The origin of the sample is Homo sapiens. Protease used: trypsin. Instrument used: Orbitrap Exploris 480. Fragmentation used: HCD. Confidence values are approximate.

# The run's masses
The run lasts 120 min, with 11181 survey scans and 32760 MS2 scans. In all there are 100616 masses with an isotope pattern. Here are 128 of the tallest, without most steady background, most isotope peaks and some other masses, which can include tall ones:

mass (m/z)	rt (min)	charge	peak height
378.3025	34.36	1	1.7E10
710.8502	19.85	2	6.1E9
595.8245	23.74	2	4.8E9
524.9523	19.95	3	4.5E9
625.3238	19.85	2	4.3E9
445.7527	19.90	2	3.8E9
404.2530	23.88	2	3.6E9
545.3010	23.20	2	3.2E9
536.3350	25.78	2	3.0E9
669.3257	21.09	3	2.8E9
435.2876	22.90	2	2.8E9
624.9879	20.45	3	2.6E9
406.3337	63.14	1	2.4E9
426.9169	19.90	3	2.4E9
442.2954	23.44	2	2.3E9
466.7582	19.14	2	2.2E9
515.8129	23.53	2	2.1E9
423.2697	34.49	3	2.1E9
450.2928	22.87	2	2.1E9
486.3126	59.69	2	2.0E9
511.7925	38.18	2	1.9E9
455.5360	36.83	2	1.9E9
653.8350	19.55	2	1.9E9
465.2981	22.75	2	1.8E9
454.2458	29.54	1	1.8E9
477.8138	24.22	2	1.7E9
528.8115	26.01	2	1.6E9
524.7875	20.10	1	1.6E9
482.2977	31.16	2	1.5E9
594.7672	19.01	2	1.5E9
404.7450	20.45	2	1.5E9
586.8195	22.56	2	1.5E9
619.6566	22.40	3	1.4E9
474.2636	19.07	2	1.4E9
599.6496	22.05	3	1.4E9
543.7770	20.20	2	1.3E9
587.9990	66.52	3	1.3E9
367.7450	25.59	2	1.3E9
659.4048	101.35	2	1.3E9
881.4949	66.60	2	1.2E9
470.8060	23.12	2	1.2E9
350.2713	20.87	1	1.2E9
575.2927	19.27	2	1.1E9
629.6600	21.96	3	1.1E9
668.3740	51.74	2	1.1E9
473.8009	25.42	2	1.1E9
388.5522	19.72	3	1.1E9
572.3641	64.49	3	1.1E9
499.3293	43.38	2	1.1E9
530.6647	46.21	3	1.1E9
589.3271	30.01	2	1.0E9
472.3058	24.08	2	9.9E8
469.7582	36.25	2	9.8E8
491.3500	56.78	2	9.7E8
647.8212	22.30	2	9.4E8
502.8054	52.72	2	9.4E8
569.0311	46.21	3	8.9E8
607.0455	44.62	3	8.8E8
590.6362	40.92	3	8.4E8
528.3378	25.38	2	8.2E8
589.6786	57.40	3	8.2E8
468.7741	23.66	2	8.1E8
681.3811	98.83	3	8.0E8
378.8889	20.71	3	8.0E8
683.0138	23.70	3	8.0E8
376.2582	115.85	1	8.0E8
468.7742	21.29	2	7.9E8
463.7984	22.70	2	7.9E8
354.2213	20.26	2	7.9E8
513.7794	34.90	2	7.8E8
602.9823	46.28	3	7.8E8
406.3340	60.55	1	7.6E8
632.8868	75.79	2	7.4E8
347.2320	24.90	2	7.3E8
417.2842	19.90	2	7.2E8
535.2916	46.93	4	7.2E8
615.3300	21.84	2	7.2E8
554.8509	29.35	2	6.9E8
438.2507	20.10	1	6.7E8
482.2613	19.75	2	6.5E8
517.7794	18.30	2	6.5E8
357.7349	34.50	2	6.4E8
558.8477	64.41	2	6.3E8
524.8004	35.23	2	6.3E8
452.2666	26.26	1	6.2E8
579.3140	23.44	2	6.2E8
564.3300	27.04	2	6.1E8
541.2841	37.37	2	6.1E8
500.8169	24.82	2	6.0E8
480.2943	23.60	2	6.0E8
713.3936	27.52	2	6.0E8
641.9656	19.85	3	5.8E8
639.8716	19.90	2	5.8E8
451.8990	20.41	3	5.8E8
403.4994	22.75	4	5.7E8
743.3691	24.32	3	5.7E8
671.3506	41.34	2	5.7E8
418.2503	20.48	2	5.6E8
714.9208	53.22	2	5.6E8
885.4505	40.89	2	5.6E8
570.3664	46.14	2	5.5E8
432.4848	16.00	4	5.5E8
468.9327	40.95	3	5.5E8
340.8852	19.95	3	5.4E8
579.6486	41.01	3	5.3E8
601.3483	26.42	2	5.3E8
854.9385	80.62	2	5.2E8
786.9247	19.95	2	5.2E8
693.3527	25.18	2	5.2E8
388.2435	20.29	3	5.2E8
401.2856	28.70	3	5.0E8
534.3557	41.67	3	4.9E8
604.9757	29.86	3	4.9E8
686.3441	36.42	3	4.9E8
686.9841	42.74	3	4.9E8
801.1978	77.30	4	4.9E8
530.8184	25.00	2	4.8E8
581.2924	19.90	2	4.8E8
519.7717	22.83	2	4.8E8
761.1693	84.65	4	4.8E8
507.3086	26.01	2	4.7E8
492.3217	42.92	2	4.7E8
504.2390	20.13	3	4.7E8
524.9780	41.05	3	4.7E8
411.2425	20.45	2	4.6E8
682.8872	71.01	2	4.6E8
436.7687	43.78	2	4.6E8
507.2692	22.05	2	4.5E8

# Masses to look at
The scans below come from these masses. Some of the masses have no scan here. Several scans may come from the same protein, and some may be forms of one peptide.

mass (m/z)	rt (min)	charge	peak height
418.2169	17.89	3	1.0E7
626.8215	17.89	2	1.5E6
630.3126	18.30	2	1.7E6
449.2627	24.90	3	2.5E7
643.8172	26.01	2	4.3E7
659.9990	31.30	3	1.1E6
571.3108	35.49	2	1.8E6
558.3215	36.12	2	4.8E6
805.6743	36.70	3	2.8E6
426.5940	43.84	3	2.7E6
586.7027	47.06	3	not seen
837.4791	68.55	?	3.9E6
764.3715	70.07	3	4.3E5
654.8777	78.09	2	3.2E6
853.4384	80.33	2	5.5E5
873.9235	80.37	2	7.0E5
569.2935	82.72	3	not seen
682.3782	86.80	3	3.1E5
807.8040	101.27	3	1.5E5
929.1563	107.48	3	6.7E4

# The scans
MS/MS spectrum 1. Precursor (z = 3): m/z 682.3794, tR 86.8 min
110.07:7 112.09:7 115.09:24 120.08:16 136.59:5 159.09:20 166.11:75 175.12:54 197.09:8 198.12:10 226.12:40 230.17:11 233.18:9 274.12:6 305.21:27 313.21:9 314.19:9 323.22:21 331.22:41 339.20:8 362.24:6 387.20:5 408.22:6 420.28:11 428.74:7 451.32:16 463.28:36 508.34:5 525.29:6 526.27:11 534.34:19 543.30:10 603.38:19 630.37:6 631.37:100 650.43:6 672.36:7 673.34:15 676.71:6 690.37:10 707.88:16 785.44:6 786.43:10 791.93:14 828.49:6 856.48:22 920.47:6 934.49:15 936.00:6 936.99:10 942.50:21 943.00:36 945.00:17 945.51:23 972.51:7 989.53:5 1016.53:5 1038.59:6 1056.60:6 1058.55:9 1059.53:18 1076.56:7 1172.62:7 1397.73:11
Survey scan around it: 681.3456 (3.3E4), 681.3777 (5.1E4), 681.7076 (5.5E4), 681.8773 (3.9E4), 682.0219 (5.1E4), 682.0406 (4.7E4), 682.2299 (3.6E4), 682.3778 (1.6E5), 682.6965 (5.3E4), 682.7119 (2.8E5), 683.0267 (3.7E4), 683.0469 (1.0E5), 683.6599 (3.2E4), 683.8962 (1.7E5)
Suggested sequence: [TMTpro]-GTPAPQISWIFPDRR
Match probability: 99%
From: Matrix-remodeling-associated protein 5 (MXRA5, Q9NR99)
Assigned peaks:
ion	m/z
y1	175.12
y2	331.22
y2²⁺	166.11
y4	543.30
y5	690.37
y7	989.53
y8	1076.56
y11²⁺	707.88
y13²⁺	791.93
b1	362.24
b2	463.28
b4	631.37
b6	856.48
b8	1056.60
y2-H2O	313.21
y2-NH3	314.19
y4-H2O	525.29
y4-NH3	526.27
y5-H2O	672.36
y5-NH3	673.34
y6-H2O	785.44
y6-NH3	786.43
y7-NH3	972.51
y8-H2O	1058.55
y8-NH3	1059.53
y9-NH3	1172.62
y11-NH3	1397.73
b8-H2O	1038.59
a4	603.38
a6	828.49
p-NH3³⁺	676.71
internal PQ-CO	198.12
internal PQ	226.12
internal SW	274.12
internal PQI	339.20
internal ISW	387.20
imm R-NH3	112.09
imm F	120.08
imm W	159.09
cleaved tag	305.21

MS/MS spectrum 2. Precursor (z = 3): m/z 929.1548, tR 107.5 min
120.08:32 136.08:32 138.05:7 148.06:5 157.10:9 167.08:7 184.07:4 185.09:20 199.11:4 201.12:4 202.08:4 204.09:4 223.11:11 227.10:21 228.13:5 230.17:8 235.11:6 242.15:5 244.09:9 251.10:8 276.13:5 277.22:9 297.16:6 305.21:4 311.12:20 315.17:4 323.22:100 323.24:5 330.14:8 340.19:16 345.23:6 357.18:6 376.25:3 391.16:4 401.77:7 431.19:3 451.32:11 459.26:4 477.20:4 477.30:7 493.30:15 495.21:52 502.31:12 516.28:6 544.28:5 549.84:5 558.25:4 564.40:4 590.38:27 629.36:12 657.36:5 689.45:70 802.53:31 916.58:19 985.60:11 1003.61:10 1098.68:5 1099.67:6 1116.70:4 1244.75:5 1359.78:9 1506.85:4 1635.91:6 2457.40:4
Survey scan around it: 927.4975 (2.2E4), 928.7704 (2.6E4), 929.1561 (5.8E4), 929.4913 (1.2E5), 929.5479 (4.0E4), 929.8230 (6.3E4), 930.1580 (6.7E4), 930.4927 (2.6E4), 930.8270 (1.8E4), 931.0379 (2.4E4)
Suggested sequence: [TMTpro]-ATLVLNSLQDFQPELFGLPSYE
Match probability: 99%
From: Pseudouridine-5'-phosphatase (PUDP, Q08623)
Assigned peaks:
ion	m/z
y1	148.06
y2	311.12
y4	495.21
b1	376.25
b2	477.30
b3	590.38
b4	689.45
b5	802.53
b6	916.58
b7	1003.61
b8	1116.70
b9	1244.75
b10	1359.78
b11	1506.85
y4-H2O	477.20
b7-H2O	985.60
b8-H2O	1098.68
b8-NH3	1099.67
internal PS-CO	157.10
internal PS-H2O	167.08
internal NS-H2O	184.07
internal PS	185.09
internal PE-CO	199.11
internal SL	201.12
internal NS	202.08
internal SY-CO	223.11
internal PE	227.10
internal LN	228.13
internal LQ	242.15
internal QD	244.09
internal SY	251.10
internal FQ	276.13
internal LNS-H2O	297.16
internal LNS	315.17
internal PEL	340.19
internal LQD	357.18
internal QDF	391.16
internal PELFG	544.28
internal PELFGL	657.36
imm F	120.08
imm Y	136.08
cleaved tag	305.21

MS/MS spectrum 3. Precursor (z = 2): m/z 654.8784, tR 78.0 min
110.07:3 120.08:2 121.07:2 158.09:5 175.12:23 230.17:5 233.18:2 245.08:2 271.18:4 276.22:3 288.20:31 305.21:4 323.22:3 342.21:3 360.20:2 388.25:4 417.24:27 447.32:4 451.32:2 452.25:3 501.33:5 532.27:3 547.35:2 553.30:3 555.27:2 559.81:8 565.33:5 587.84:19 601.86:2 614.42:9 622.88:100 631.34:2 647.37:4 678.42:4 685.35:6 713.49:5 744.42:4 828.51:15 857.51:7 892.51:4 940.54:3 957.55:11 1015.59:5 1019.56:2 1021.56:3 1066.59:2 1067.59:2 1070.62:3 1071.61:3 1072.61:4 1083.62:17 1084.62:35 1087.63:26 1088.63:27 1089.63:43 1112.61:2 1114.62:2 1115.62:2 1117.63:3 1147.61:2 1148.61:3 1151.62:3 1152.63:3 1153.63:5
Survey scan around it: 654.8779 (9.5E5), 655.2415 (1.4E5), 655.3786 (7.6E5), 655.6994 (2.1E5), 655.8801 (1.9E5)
Suggested sequence: [TMTpro]-M[Oxidation]LLVDELR
Match probability: 99%
From: ADP-ribosylation factor 4 (ARF4, P18085)
Assigned peaks:
ion	m/z
y1	175.12
y2	288.20
y3	417.24
y4	532.27
y5	631.34
y6	744.42
y7	857.51
b1	452.25
b2	565.33
b3	678.42
b5	892.51
b6	1021.56
y1-NH3	158.09
y2-NH3	271.18
b2-CH4SO	501.33
b3-CH4SO	614.42
b4-CH4SO	713.49
b5-CH4SO	828.51
b6-CH4SO	957.55
p-CH4SO²⁺	622.88
cleaved tag	305.21

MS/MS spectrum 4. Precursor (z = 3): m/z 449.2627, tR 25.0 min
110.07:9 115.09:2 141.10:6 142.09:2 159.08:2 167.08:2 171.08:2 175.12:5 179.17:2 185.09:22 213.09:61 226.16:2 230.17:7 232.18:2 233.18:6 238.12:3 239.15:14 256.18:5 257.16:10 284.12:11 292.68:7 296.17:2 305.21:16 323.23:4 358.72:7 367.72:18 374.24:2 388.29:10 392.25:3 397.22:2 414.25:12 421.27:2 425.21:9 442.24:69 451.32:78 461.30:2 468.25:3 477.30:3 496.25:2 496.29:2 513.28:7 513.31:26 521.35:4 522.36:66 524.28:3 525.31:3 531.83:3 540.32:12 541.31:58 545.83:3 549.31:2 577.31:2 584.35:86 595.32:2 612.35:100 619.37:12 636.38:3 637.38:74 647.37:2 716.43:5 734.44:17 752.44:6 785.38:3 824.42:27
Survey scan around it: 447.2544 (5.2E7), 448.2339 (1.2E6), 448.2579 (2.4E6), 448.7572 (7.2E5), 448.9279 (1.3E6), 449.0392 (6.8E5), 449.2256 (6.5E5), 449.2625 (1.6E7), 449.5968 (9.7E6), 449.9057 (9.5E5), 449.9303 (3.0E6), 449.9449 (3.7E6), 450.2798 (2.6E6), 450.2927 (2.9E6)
Suggested sequence: VRGEVAPDAK[TMTpro]
Match probability: 99%
From: Galectin-1 (LGALS1, P09382)
Assigned peaks:
ion	m/z
y1	451.32
y1²⁺	226.16
y2	522.36
y3	637.38
y4	734.44
y4²⁺	367.72
b2	256.18
b4	442.24
b5	541.31
b6	612.35
b8	824.42
y3-H2O	619.37
y4-H2O	716.43
y4-H2O²⁺	358.72
b2-NH3	239.15
b3-NH3	296.17
b4-NH3	425.21
b5-NH3	524.28
b6-NH3	595.32
a4	414.25
a5	513.31
a6	584.35
internal PD-CO	185.09
internal PD	213.09
internal APD	284.12
cleaved tag	305.21

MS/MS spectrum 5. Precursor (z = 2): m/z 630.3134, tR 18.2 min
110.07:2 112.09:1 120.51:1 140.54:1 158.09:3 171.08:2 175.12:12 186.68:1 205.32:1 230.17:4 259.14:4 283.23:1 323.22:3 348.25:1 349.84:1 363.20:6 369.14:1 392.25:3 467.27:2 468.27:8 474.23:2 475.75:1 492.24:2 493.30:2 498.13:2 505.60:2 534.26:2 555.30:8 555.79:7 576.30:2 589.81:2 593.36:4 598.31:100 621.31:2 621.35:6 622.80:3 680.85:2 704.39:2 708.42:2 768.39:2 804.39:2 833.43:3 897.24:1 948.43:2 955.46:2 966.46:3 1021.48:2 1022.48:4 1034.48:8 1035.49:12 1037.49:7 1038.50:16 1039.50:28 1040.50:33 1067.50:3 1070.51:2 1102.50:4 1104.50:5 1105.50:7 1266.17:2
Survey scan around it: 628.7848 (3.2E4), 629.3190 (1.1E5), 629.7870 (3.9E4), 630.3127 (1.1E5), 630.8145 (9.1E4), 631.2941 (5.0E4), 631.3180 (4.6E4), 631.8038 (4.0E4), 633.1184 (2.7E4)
Suggested sequence: [TMTpro]-STQM[Oxidation]ESTR
Match probability: 99%
From: LIM domain only protein 7 (LMO7, Q8WWI1)
Assigned peaks:
ion	m/z
y1	175.12
y3	363.20
y4	492.24
b1	392.25
b2	493.30
b3	621.35
b4	768.39
y1-NH3	158.09
y2-NH3	259.14
y4-H2O	474.23
y7-CH4SO	804.39
b4-CH4SO	704.39
b5-CH4SO	833.43
b6-H2O	966.46
b7-H2O	1067.50
a3	593.36
p-CH4SO²⁺	598.31
p-H2O²⁺	621.31
imm R-NH3	112.09

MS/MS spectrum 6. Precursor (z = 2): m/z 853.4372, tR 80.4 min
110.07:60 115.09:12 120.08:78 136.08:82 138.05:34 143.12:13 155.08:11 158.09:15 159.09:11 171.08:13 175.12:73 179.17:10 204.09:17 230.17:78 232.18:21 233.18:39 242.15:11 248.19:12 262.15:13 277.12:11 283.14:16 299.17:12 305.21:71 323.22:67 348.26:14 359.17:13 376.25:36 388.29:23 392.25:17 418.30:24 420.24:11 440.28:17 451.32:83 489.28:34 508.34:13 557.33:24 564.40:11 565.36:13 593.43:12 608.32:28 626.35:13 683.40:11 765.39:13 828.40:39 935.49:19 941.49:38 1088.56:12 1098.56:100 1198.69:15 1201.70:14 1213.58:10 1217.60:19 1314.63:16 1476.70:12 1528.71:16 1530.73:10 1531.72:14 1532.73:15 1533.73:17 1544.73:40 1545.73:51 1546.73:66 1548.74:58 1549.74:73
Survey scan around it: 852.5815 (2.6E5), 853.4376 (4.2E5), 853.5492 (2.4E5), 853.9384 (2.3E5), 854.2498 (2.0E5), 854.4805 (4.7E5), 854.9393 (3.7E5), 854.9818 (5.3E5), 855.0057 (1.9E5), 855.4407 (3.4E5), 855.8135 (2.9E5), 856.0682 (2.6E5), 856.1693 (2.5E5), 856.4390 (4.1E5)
Suggested sequence: [TMTpro]-STDYGIFQ[Deamidated]INSR
Match probability: 99%
From: Lysozyme C (LYZ, P61626)
Assigned peaks:
ion	m/z
y1	175.12
y2	262.15
y4	489.28
y6	765.39
y8	935.49
y9	1098.56
y10	1213.58
y11	1314.63
b1	392.25
b3	608.32
b5	828.40
b6	941.49
b7	1088.56
b8	1217.60
y1-NH3	158.09
y3-NH3	359.17
imm F	120.08
imm Y	136.08
cleaved tag	305.21

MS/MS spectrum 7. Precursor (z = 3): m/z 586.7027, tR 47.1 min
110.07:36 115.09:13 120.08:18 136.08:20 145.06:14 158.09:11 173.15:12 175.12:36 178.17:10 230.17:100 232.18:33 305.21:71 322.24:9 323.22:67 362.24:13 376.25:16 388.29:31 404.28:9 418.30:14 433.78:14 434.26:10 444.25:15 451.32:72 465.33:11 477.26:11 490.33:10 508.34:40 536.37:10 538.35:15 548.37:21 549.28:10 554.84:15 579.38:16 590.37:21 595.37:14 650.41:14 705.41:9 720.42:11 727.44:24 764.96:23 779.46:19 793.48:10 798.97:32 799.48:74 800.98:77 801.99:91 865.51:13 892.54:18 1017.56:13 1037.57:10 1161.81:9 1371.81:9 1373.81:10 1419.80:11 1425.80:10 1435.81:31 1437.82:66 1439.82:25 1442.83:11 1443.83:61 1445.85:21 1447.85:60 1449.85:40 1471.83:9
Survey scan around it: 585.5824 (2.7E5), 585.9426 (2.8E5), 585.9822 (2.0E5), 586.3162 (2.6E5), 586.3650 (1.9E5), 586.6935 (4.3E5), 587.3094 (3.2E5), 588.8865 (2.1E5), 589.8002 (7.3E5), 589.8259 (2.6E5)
Suggested sequence: [TMTpro]-K[TMTpro]ELEAAGK[TMTpro]
Match probability: 90%
From: Phosphatidylcholine translocator ABCB4 (ABCB4, P21439)
Assigned peaks:
ion	m/z
y1	451.32
y2	508.34
y3	579.38
y4	650.41
y5	779.46
y6	892.54
b2²⁺	433.78
b3²⁺	490.33
b4²⁺	554.84
b5²⁺	590.37
cleaved tag	305.21

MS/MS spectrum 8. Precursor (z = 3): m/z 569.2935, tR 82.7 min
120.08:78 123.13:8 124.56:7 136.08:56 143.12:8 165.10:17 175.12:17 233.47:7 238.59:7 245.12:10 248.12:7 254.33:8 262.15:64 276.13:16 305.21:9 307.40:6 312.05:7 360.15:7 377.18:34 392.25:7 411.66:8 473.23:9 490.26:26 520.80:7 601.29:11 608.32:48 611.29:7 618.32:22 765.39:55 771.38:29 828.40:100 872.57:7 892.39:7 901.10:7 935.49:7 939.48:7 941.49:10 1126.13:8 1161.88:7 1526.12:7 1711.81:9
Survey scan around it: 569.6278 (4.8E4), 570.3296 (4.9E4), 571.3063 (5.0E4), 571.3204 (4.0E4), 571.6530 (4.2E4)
Same neutral mass as scan 6, at another charge, but 2 min later. A modification may sit on another residue here, which would move the fragments between the two sites. Recurring here: scan 6's b1, b3, b5, b6, y1, y2, y6 and y8.
Suggested sequence: [TMTpro]-STDYGIFQIN[Deamidated]SR
Match probability: 99%
From: Lysozyme C (LYZ, P61626)
Assigned peaks:
ion	m/z
y1	175.12
y2	262.15
y3	377.18
y4	490.26
y5	618.32
y6	765.39
y8	935.49
b1	392.25
b3	608.32
b4	771.38
b5	828.40
b6	941.49
y2-NH3	245.12
y3-NH3	360.15
y4-NH3	473.23
y5-NH3	601.29
internal FQ	276.13
imm F	120.08
imm Y	136.08
cleaved tag	305.21

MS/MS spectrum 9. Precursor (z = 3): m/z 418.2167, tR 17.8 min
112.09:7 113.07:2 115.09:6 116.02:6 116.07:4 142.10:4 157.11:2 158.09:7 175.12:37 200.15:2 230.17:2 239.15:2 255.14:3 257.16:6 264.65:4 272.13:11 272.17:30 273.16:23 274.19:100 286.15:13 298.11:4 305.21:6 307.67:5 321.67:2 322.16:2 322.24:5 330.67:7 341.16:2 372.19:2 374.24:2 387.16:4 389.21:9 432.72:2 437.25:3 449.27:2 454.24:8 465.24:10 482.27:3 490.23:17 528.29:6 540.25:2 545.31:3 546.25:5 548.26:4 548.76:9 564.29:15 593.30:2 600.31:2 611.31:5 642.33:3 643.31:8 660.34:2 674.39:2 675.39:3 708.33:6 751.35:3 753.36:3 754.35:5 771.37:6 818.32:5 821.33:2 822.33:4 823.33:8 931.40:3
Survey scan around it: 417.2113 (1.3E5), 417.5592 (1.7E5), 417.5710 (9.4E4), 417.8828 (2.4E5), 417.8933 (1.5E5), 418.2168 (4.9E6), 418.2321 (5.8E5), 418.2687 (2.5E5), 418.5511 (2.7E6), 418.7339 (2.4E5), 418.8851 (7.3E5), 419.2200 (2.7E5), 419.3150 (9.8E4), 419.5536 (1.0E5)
Suggested sequence: [TMTpro]-C[Carbamidomethyl]QN[Deamidated]RDVR
Match probability: 99%
From: Lysozyme C (LYZ, P61626)
Assigned peaks:
ion	m/z
y1	175.12
y2	274.19
y3	389.21
y4	545.31
y4²⁺	273.16
y5	660.34
y5²⁺	330.67
b1	465.24
b2	593.30
b3	708.33
b4²⁺	432.72
b5²⁺	490.23
y1-H2O	157.11
y1-NH3	158.09
y2-NH3	257.16
y3-NH3	372.19
y4-NH3	528.29
y4-NH3²⁺	264.65
y5-H2O	642.33
y5-NH3	643.31
y5-H2O²⁺	321.67
y5-NH3²⁺	322.16
y6-NH3	771.37
a1	437.25
internal N[Deamidated]R	272.13
internal N[Deamidated]RD	387.16
imm R-NH3	112.09
cleaved tag	305.21

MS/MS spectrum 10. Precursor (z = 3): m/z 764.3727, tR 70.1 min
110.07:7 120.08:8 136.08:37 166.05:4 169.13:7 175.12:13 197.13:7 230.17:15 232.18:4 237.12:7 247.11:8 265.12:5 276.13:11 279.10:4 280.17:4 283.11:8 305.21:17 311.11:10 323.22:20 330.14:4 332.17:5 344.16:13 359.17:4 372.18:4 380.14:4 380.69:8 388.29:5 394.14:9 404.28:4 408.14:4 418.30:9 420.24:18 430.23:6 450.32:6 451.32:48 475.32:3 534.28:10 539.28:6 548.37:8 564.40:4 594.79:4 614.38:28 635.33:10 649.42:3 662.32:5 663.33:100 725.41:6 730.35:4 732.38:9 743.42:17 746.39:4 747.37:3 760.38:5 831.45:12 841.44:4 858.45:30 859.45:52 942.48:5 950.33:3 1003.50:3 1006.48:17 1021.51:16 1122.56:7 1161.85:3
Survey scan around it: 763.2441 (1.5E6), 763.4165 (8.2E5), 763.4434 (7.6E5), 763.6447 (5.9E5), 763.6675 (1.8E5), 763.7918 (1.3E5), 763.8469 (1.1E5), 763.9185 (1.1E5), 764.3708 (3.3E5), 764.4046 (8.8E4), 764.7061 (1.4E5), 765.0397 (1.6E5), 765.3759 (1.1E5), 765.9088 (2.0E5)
Suggested sequence: [TMTpro]-N[Deamidated]NEPVM[Oxidation]YTYDEYK[TMTpro]
Match probability: 95%
From: Collagen alpha-1(VIII) chain (COL8A1, P27658)
Assigned peaks:
ion	m/z
y1	451.32
y2	614.38
y3	743.42
y4	858.45
y5	1021.51
y6	1122.56
b1	420.24
b2	534.28
b3	663.33
b4	760.38
b5	859.45
b6	1006.48
y3-H2O	725.41
y5-H2O	1003.50
b5-H2O	841.44
b6-CH4SO	942.48
a3	635.33
a5	831.45
internal PV-CO	169.13
internal PV	197.13
internal YT-CO	237.12
internal YT-H2O	247.11
internal YT	265.12
internal YD	279.10
internal M[Oxidation]Y-CO	283.11
internal M[Oxidation]Y	311.11
internal PVM[Oxidation]	344.16
internal TYD	380.14
internal YDE	408.14
imm Y	136.08
cleaved tag	305.21

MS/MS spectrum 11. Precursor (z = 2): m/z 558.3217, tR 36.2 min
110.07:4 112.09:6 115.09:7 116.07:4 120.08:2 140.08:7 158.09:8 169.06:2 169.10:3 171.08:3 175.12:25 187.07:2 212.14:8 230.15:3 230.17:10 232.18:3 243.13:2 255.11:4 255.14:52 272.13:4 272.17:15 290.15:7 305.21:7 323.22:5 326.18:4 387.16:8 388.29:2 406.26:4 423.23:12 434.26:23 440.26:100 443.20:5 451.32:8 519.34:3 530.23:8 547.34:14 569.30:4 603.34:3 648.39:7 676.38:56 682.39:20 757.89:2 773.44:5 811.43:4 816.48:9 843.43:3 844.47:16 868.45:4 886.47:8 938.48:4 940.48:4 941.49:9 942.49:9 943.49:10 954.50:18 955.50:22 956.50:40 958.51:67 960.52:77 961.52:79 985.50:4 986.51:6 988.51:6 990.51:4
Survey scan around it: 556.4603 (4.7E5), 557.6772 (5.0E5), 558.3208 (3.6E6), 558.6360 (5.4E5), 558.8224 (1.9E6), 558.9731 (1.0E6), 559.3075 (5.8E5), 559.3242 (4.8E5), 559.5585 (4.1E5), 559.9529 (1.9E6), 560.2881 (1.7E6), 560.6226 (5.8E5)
Suggested sequence: [TMTpro]-EIQ[Deamidated]PAPR
Match probability: 99%
From: Collagen alpha-1(VIII) chain (COL8A1, P27658)
Assigned peaks:
ion	m/z
y1	175.12
y2	272.17
y4	440.26
y5	569.30
y6	682.39
b1	434.26
b2	547.34
b3	676.38
b4	773.44
b5	844.47
y1-NH3	158.09
y2-NH3	255.14
y3-NH3	326.18
y4-NH3	423.23
a1	406.26
a2	519.34
a3	648.39
a5	816.48
internal PA	169.10
internal IQ[Deamidated]	243.13
imm R-NH3	112.09
cleaved tag	305.21

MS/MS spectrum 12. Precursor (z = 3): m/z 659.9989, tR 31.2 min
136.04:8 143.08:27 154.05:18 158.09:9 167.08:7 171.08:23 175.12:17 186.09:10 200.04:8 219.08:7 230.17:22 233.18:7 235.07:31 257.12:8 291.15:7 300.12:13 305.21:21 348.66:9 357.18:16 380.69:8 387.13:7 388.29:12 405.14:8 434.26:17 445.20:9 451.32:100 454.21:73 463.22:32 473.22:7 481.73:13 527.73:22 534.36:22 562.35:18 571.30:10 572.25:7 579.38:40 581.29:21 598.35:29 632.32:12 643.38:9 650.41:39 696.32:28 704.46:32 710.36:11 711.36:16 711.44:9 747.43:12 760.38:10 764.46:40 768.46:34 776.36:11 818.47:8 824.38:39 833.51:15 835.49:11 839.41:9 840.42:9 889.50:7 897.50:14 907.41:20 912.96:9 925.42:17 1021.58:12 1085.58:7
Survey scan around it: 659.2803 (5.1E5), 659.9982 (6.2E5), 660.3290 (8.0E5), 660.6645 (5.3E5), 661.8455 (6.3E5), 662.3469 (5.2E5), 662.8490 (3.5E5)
Suggested sequence: [TMTpro]-EM[Oxidation]DQTM[Oxidation]AANAQK[TMTpro]
Match probability: 99%
From: UMP-CMP kinase (CMPK1, P30085)
Assigned peaks:
ion	m/z
y1	451.32
y2	579.38
y3	650.41
y4	764.46
y5	835.49
b1	434.26
b2	581.29
b3	696.32
b4	824.38
b5	925.42
y2-NH3	562.35
y4-NH3	747.43
y5-NH3	818.47
y6-NH3	889.50
b3-CH4SO	632.32
b4-CH4SO	760.38
b5-H2O	907.41
internal AAN	257.12
cleaved tag	305.21

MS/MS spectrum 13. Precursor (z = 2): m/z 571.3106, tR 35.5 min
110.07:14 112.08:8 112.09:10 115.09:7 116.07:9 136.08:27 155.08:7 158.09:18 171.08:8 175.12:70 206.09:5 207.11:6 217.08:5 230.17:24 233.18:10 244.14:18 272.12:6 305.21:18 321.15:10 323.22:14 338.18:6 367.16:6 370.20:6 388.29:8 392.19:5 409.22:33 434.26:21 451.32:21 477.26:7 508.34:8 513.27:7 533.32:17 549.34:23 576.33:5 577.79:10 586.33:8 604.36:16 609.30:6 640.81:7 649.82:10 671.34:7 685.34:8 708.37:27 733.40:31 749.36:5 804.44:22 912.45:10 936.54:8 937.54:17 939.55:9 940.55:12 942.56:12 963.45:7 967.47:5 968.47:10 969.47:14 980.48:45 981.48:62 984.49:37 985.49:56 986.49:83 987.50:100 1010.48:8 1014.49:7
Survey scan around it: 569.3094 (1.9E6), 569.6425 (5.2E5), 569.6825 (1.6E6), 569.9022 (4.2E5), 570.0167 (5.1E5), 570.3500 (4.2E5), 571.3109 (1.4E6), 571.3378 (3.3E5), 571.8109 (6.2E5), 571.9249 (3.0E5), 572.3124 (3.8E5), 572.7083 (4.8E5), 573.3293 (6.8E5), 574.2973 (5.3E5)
Suggested sequence: [TMTpro]-EVAEAYR
Match probability: 99%
From: Mitochondrial 10-formyltetrahydrofolate dehydrogenase (ALDH1L2, Q3SY69)
Assigned peaks:
ion	m/z
y1	175.12
y2	338.18
y3	409.22
y5	609.30
y6	708.37
b1	434.26
b2	533.32
b3	604.36
b4	733.40
b5	804.44
y1-NH3	158.09
y2-NH3	321.15
y3-NH3	392.19
internal AEA	272.12
imm R-NH3	112.09
imm Y	136.08
cleaved tag	305.21

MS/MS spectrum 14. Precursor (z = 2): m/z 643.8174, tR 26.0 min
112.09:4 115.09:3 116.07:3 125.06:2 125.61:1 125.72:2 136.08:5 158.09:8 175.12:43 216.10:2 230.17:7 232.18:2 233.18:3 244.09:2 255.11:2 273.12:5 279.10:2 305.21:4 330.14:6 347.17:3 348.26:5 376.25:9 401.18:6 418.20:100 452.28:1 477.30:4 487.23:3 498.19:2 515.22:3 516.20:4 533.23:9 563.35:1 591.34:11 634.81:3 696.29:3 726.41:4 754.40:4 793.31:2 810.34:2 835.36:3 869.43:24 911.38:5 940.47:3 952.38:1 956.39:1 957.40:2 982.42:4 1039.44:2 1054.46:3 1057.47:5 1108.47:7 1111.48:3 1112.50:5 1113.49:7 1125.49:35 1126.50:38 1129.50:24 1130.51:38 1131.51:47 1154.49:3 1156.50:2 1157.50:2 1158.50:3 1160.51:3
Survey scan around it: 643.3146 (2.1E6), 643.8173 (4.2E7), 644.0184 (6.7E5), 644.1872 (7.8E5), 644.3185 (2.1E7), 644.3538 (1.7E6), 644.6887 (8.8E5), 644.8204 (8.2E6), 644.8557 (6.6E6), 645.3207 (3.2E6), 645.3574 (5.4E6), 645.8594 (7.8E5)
Suggested sequence: [TMTpro]-ATNYN[Deamidated]AGDR
Match probability: 99%
From: Lysozyme C (LYZ, P61626)
Assigned peaks:
ion	m/z
y1	175.12
y3	347.17
y4	418.20
y5	533.23
y6	696.29
y7	810.34
y8	911.38
b1	376.25
b2	477.30
b3	591.34
b4	754.40
b5	869.43
b6	940.47
y1-NH3	158.09
y2-NH3	273.12
y3-NH3	330.14
y4-NH3	401.18
y5-H2O	515.22
y5-NH3	516.20
y7-NH3	793.31
a1	348.26
a3	563.35
a4	726.41
p-H2O²⁺	634.81
internal TN	216.10
internal N[Deamidated]AG	244.09
internal YN[Deamidated]	279.10
imm R-NH3	112.09
imm Y	136.08
cleaved tag	305.21

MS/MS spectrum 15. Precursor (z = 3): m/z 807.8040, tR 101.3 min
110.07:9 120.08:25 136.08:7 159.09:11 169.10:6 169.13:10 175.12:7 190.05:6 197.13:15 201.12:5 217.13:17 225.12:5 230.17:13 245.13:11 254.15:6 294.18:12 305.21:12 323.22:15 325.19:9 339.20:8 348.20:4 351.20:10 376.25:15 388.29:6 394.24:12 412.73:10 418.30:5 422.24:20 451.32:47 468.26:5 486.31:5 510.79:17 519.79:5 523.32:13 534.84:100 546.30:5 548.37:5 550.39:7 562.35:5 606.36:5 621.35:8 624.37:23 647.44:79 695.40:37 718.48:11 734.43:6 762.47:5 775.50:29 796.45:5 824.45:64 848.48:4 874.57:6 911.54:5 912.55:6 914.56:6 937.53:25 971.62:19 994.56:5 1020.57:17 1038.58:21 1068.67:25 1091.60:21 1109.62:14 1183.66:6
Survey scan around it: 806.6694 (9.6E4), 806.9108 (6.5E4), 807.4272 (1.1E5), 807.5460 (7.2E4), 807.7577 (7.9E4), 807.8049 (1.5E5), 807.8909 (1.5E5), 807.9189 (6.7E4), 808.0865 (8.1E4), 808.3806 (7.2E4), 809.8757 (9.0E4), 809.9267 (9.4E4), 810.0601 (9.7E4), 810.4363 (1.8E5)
Suggested sequence: [TMTpro]-AFTAELTAPFPPVGAPVK[TMTpro]
Match probability: 99%
From: Collagen alpha-1(VIII) chain (COL8A1, P27658)
Assigned peaks:
ion	m/z
y1	451.32
y2	550.39
y3	647.44
y4	718.48
y5	775.50
y6	874.57
y7	971.62
y7²⁺	486.31
y8	1068.67
y8²⁺	534.84
b1	376.25
b2	523.32
b3	624.37
b4	695.40
b5	824.45
b6	937.53
b7	1038.58
b8	1109.62
y12-NH3²⁺	734.43
b3-H2O	606.36
b7-H2O	1020.57
b8-H2O	1091.60
a5	796.45
internal AP	169.10
internal PV-CO	169.13
internal PV	197.13
internal PF-CO	217.13
internal PF	245.13
internal PVG	254.15
internal PPV	294.18
internal PVGA	325.19
internal PPVG	351.20
internal PPVGA	422.24
imm F	120.08
cleaved tag	305.21

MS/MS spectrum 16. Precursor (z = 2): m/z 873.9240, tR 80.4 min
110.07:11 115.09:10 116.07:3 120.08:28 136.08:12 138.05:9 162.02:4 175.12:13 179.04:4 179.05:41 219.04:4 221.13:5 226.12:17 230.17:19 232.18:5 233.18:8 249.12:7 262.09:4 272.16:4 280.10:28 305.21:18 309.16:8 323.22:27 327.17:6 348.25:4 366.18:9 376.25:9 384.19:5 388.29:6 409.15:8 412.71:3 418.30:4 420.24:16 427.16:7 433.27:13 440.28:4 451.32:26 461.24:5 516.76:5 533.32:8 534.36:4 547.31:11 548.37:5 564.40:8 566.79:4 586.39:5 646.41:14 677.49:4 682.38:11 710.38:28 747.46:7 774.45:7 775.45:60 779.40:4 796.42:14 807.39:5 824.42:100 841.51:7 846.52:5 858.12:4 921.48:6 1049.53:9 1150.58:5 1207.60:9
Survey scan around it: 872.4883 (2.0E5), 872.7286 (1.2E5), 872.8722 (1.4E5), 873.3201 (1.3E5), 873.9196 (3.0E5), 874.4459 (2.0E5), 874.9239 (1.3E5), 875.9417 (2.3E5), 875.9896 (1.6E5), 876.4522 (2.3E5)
Suggested sequence: [TMTpro]-QNYNPQTGIFTC[Carbamidomethyl]
Match probability: 99%
From: Collagen alpha-1(VIII) chain (COL8A1, P27658)
Assigned peaks:
ion	m/z
y1	179.05
y2	280.10
y3	427.16
b1	433.27
b2	547.31
b3	710.38
b4	824.42
b5	921.48
b6	1049.53
b7	1150.58
b8	1207.60
y2-H2O	262.09
y3-H2O	409.15
b4-NH3	807.39
a3	682.38
a4	796.42
internal FT-CO	221.13
internal PQ	226.12
internal FT	249.12
internal TGI	272.16
internal PQT-H2O	309.16
internal PQT	327.17
internal PQTG	384.19
imm F	120.08
imm Y	136.08
cleaved tag	305.21

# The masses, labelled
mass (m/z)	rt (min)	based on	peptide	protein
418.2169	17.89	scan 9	[TMTpro]-C[Carbamidomethyl]QN[Deamidated]RDVR	LYZ
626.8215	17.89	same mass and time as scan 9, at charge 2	[TMTpro]-C[Carbamidomethyl]QN[Deamidated]RDVR	LYZ
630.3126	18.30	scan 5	[TMTpro]-STQM[Oxidation]ESTR	LMO7
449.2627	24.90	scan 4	VRGEVAPDAK[TMTpro]	LGALS1
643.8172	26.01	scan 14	[TMTpro]-ATNYN[Deamidated]AGDR	LYZ
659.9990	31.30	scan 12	[TMTpro]-EM[Oxidation]DQTM[Oxidation]AANAQK[TMTpro]	CMPK1
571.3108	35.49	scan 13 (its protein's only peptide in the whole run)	[TMTpro]-EVAEAYR	ALDH1L2 (rests on one peptide)
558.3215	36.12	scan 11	[TMTpro]-EIQ[Deamidated]PAPR	COL8A1
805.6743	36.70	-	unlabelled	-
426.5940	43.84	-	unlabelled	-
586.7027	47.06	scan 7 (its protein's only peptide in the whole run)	[TMTpro]-K[TMTpro]ELEAAGK[TMTpro]	ABCB4 (rests on one peptide)
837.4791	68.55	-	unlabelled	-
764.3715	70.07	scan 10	[TMTpro]-N[Deamidated]NEPVM[Oxidation]YTYDEYK[TMTpro]	COL8A1
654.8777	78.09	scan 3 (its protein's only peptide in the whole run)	[TMTpro]-M[Oxidation]LLVDELR	ARF4 (rests on one peptide)
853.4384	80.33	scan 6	[TMTpro]-STDYGIFQ[Deamidated]INSR	LYZ
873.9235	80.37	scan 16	[TMTpro]-QNYNPQTGIFTC[Carbamidomethyl]	COL8A1
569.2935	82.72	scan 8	[TMTpro]-STDYGIFQIN[Deamidated]SR	LYZ
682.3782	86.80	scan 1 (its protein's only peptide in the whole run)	[TMTpro]-GTPAPQISWIFPDRR	MXRA5 (rests on one peptide)
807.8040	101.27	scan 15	[TMTpro]-AFTAELTAPFPPVGAPVK[TMTpro]	COL8A1
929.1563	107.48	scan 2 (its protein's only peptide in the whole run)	[TMTpro]-ATLVLNSLQDFQPELFGLPSYE	PUDP (rests on one peptide)

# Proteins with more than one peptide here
- Scans 6, 8, 9 and 14: 3 peptides of Lysozyme C (LYZ, P61626). These scans cover residues 60-80 and 134-140 of its 148 residues.
- Scans 10, 11, 15 and 16: 4 peptides of Collagen alpha-1(VIII) chain (COL8A1, P27658). These scans cover residues 92-98, 617-634, 644-655 and 681-693 of its 744 residues.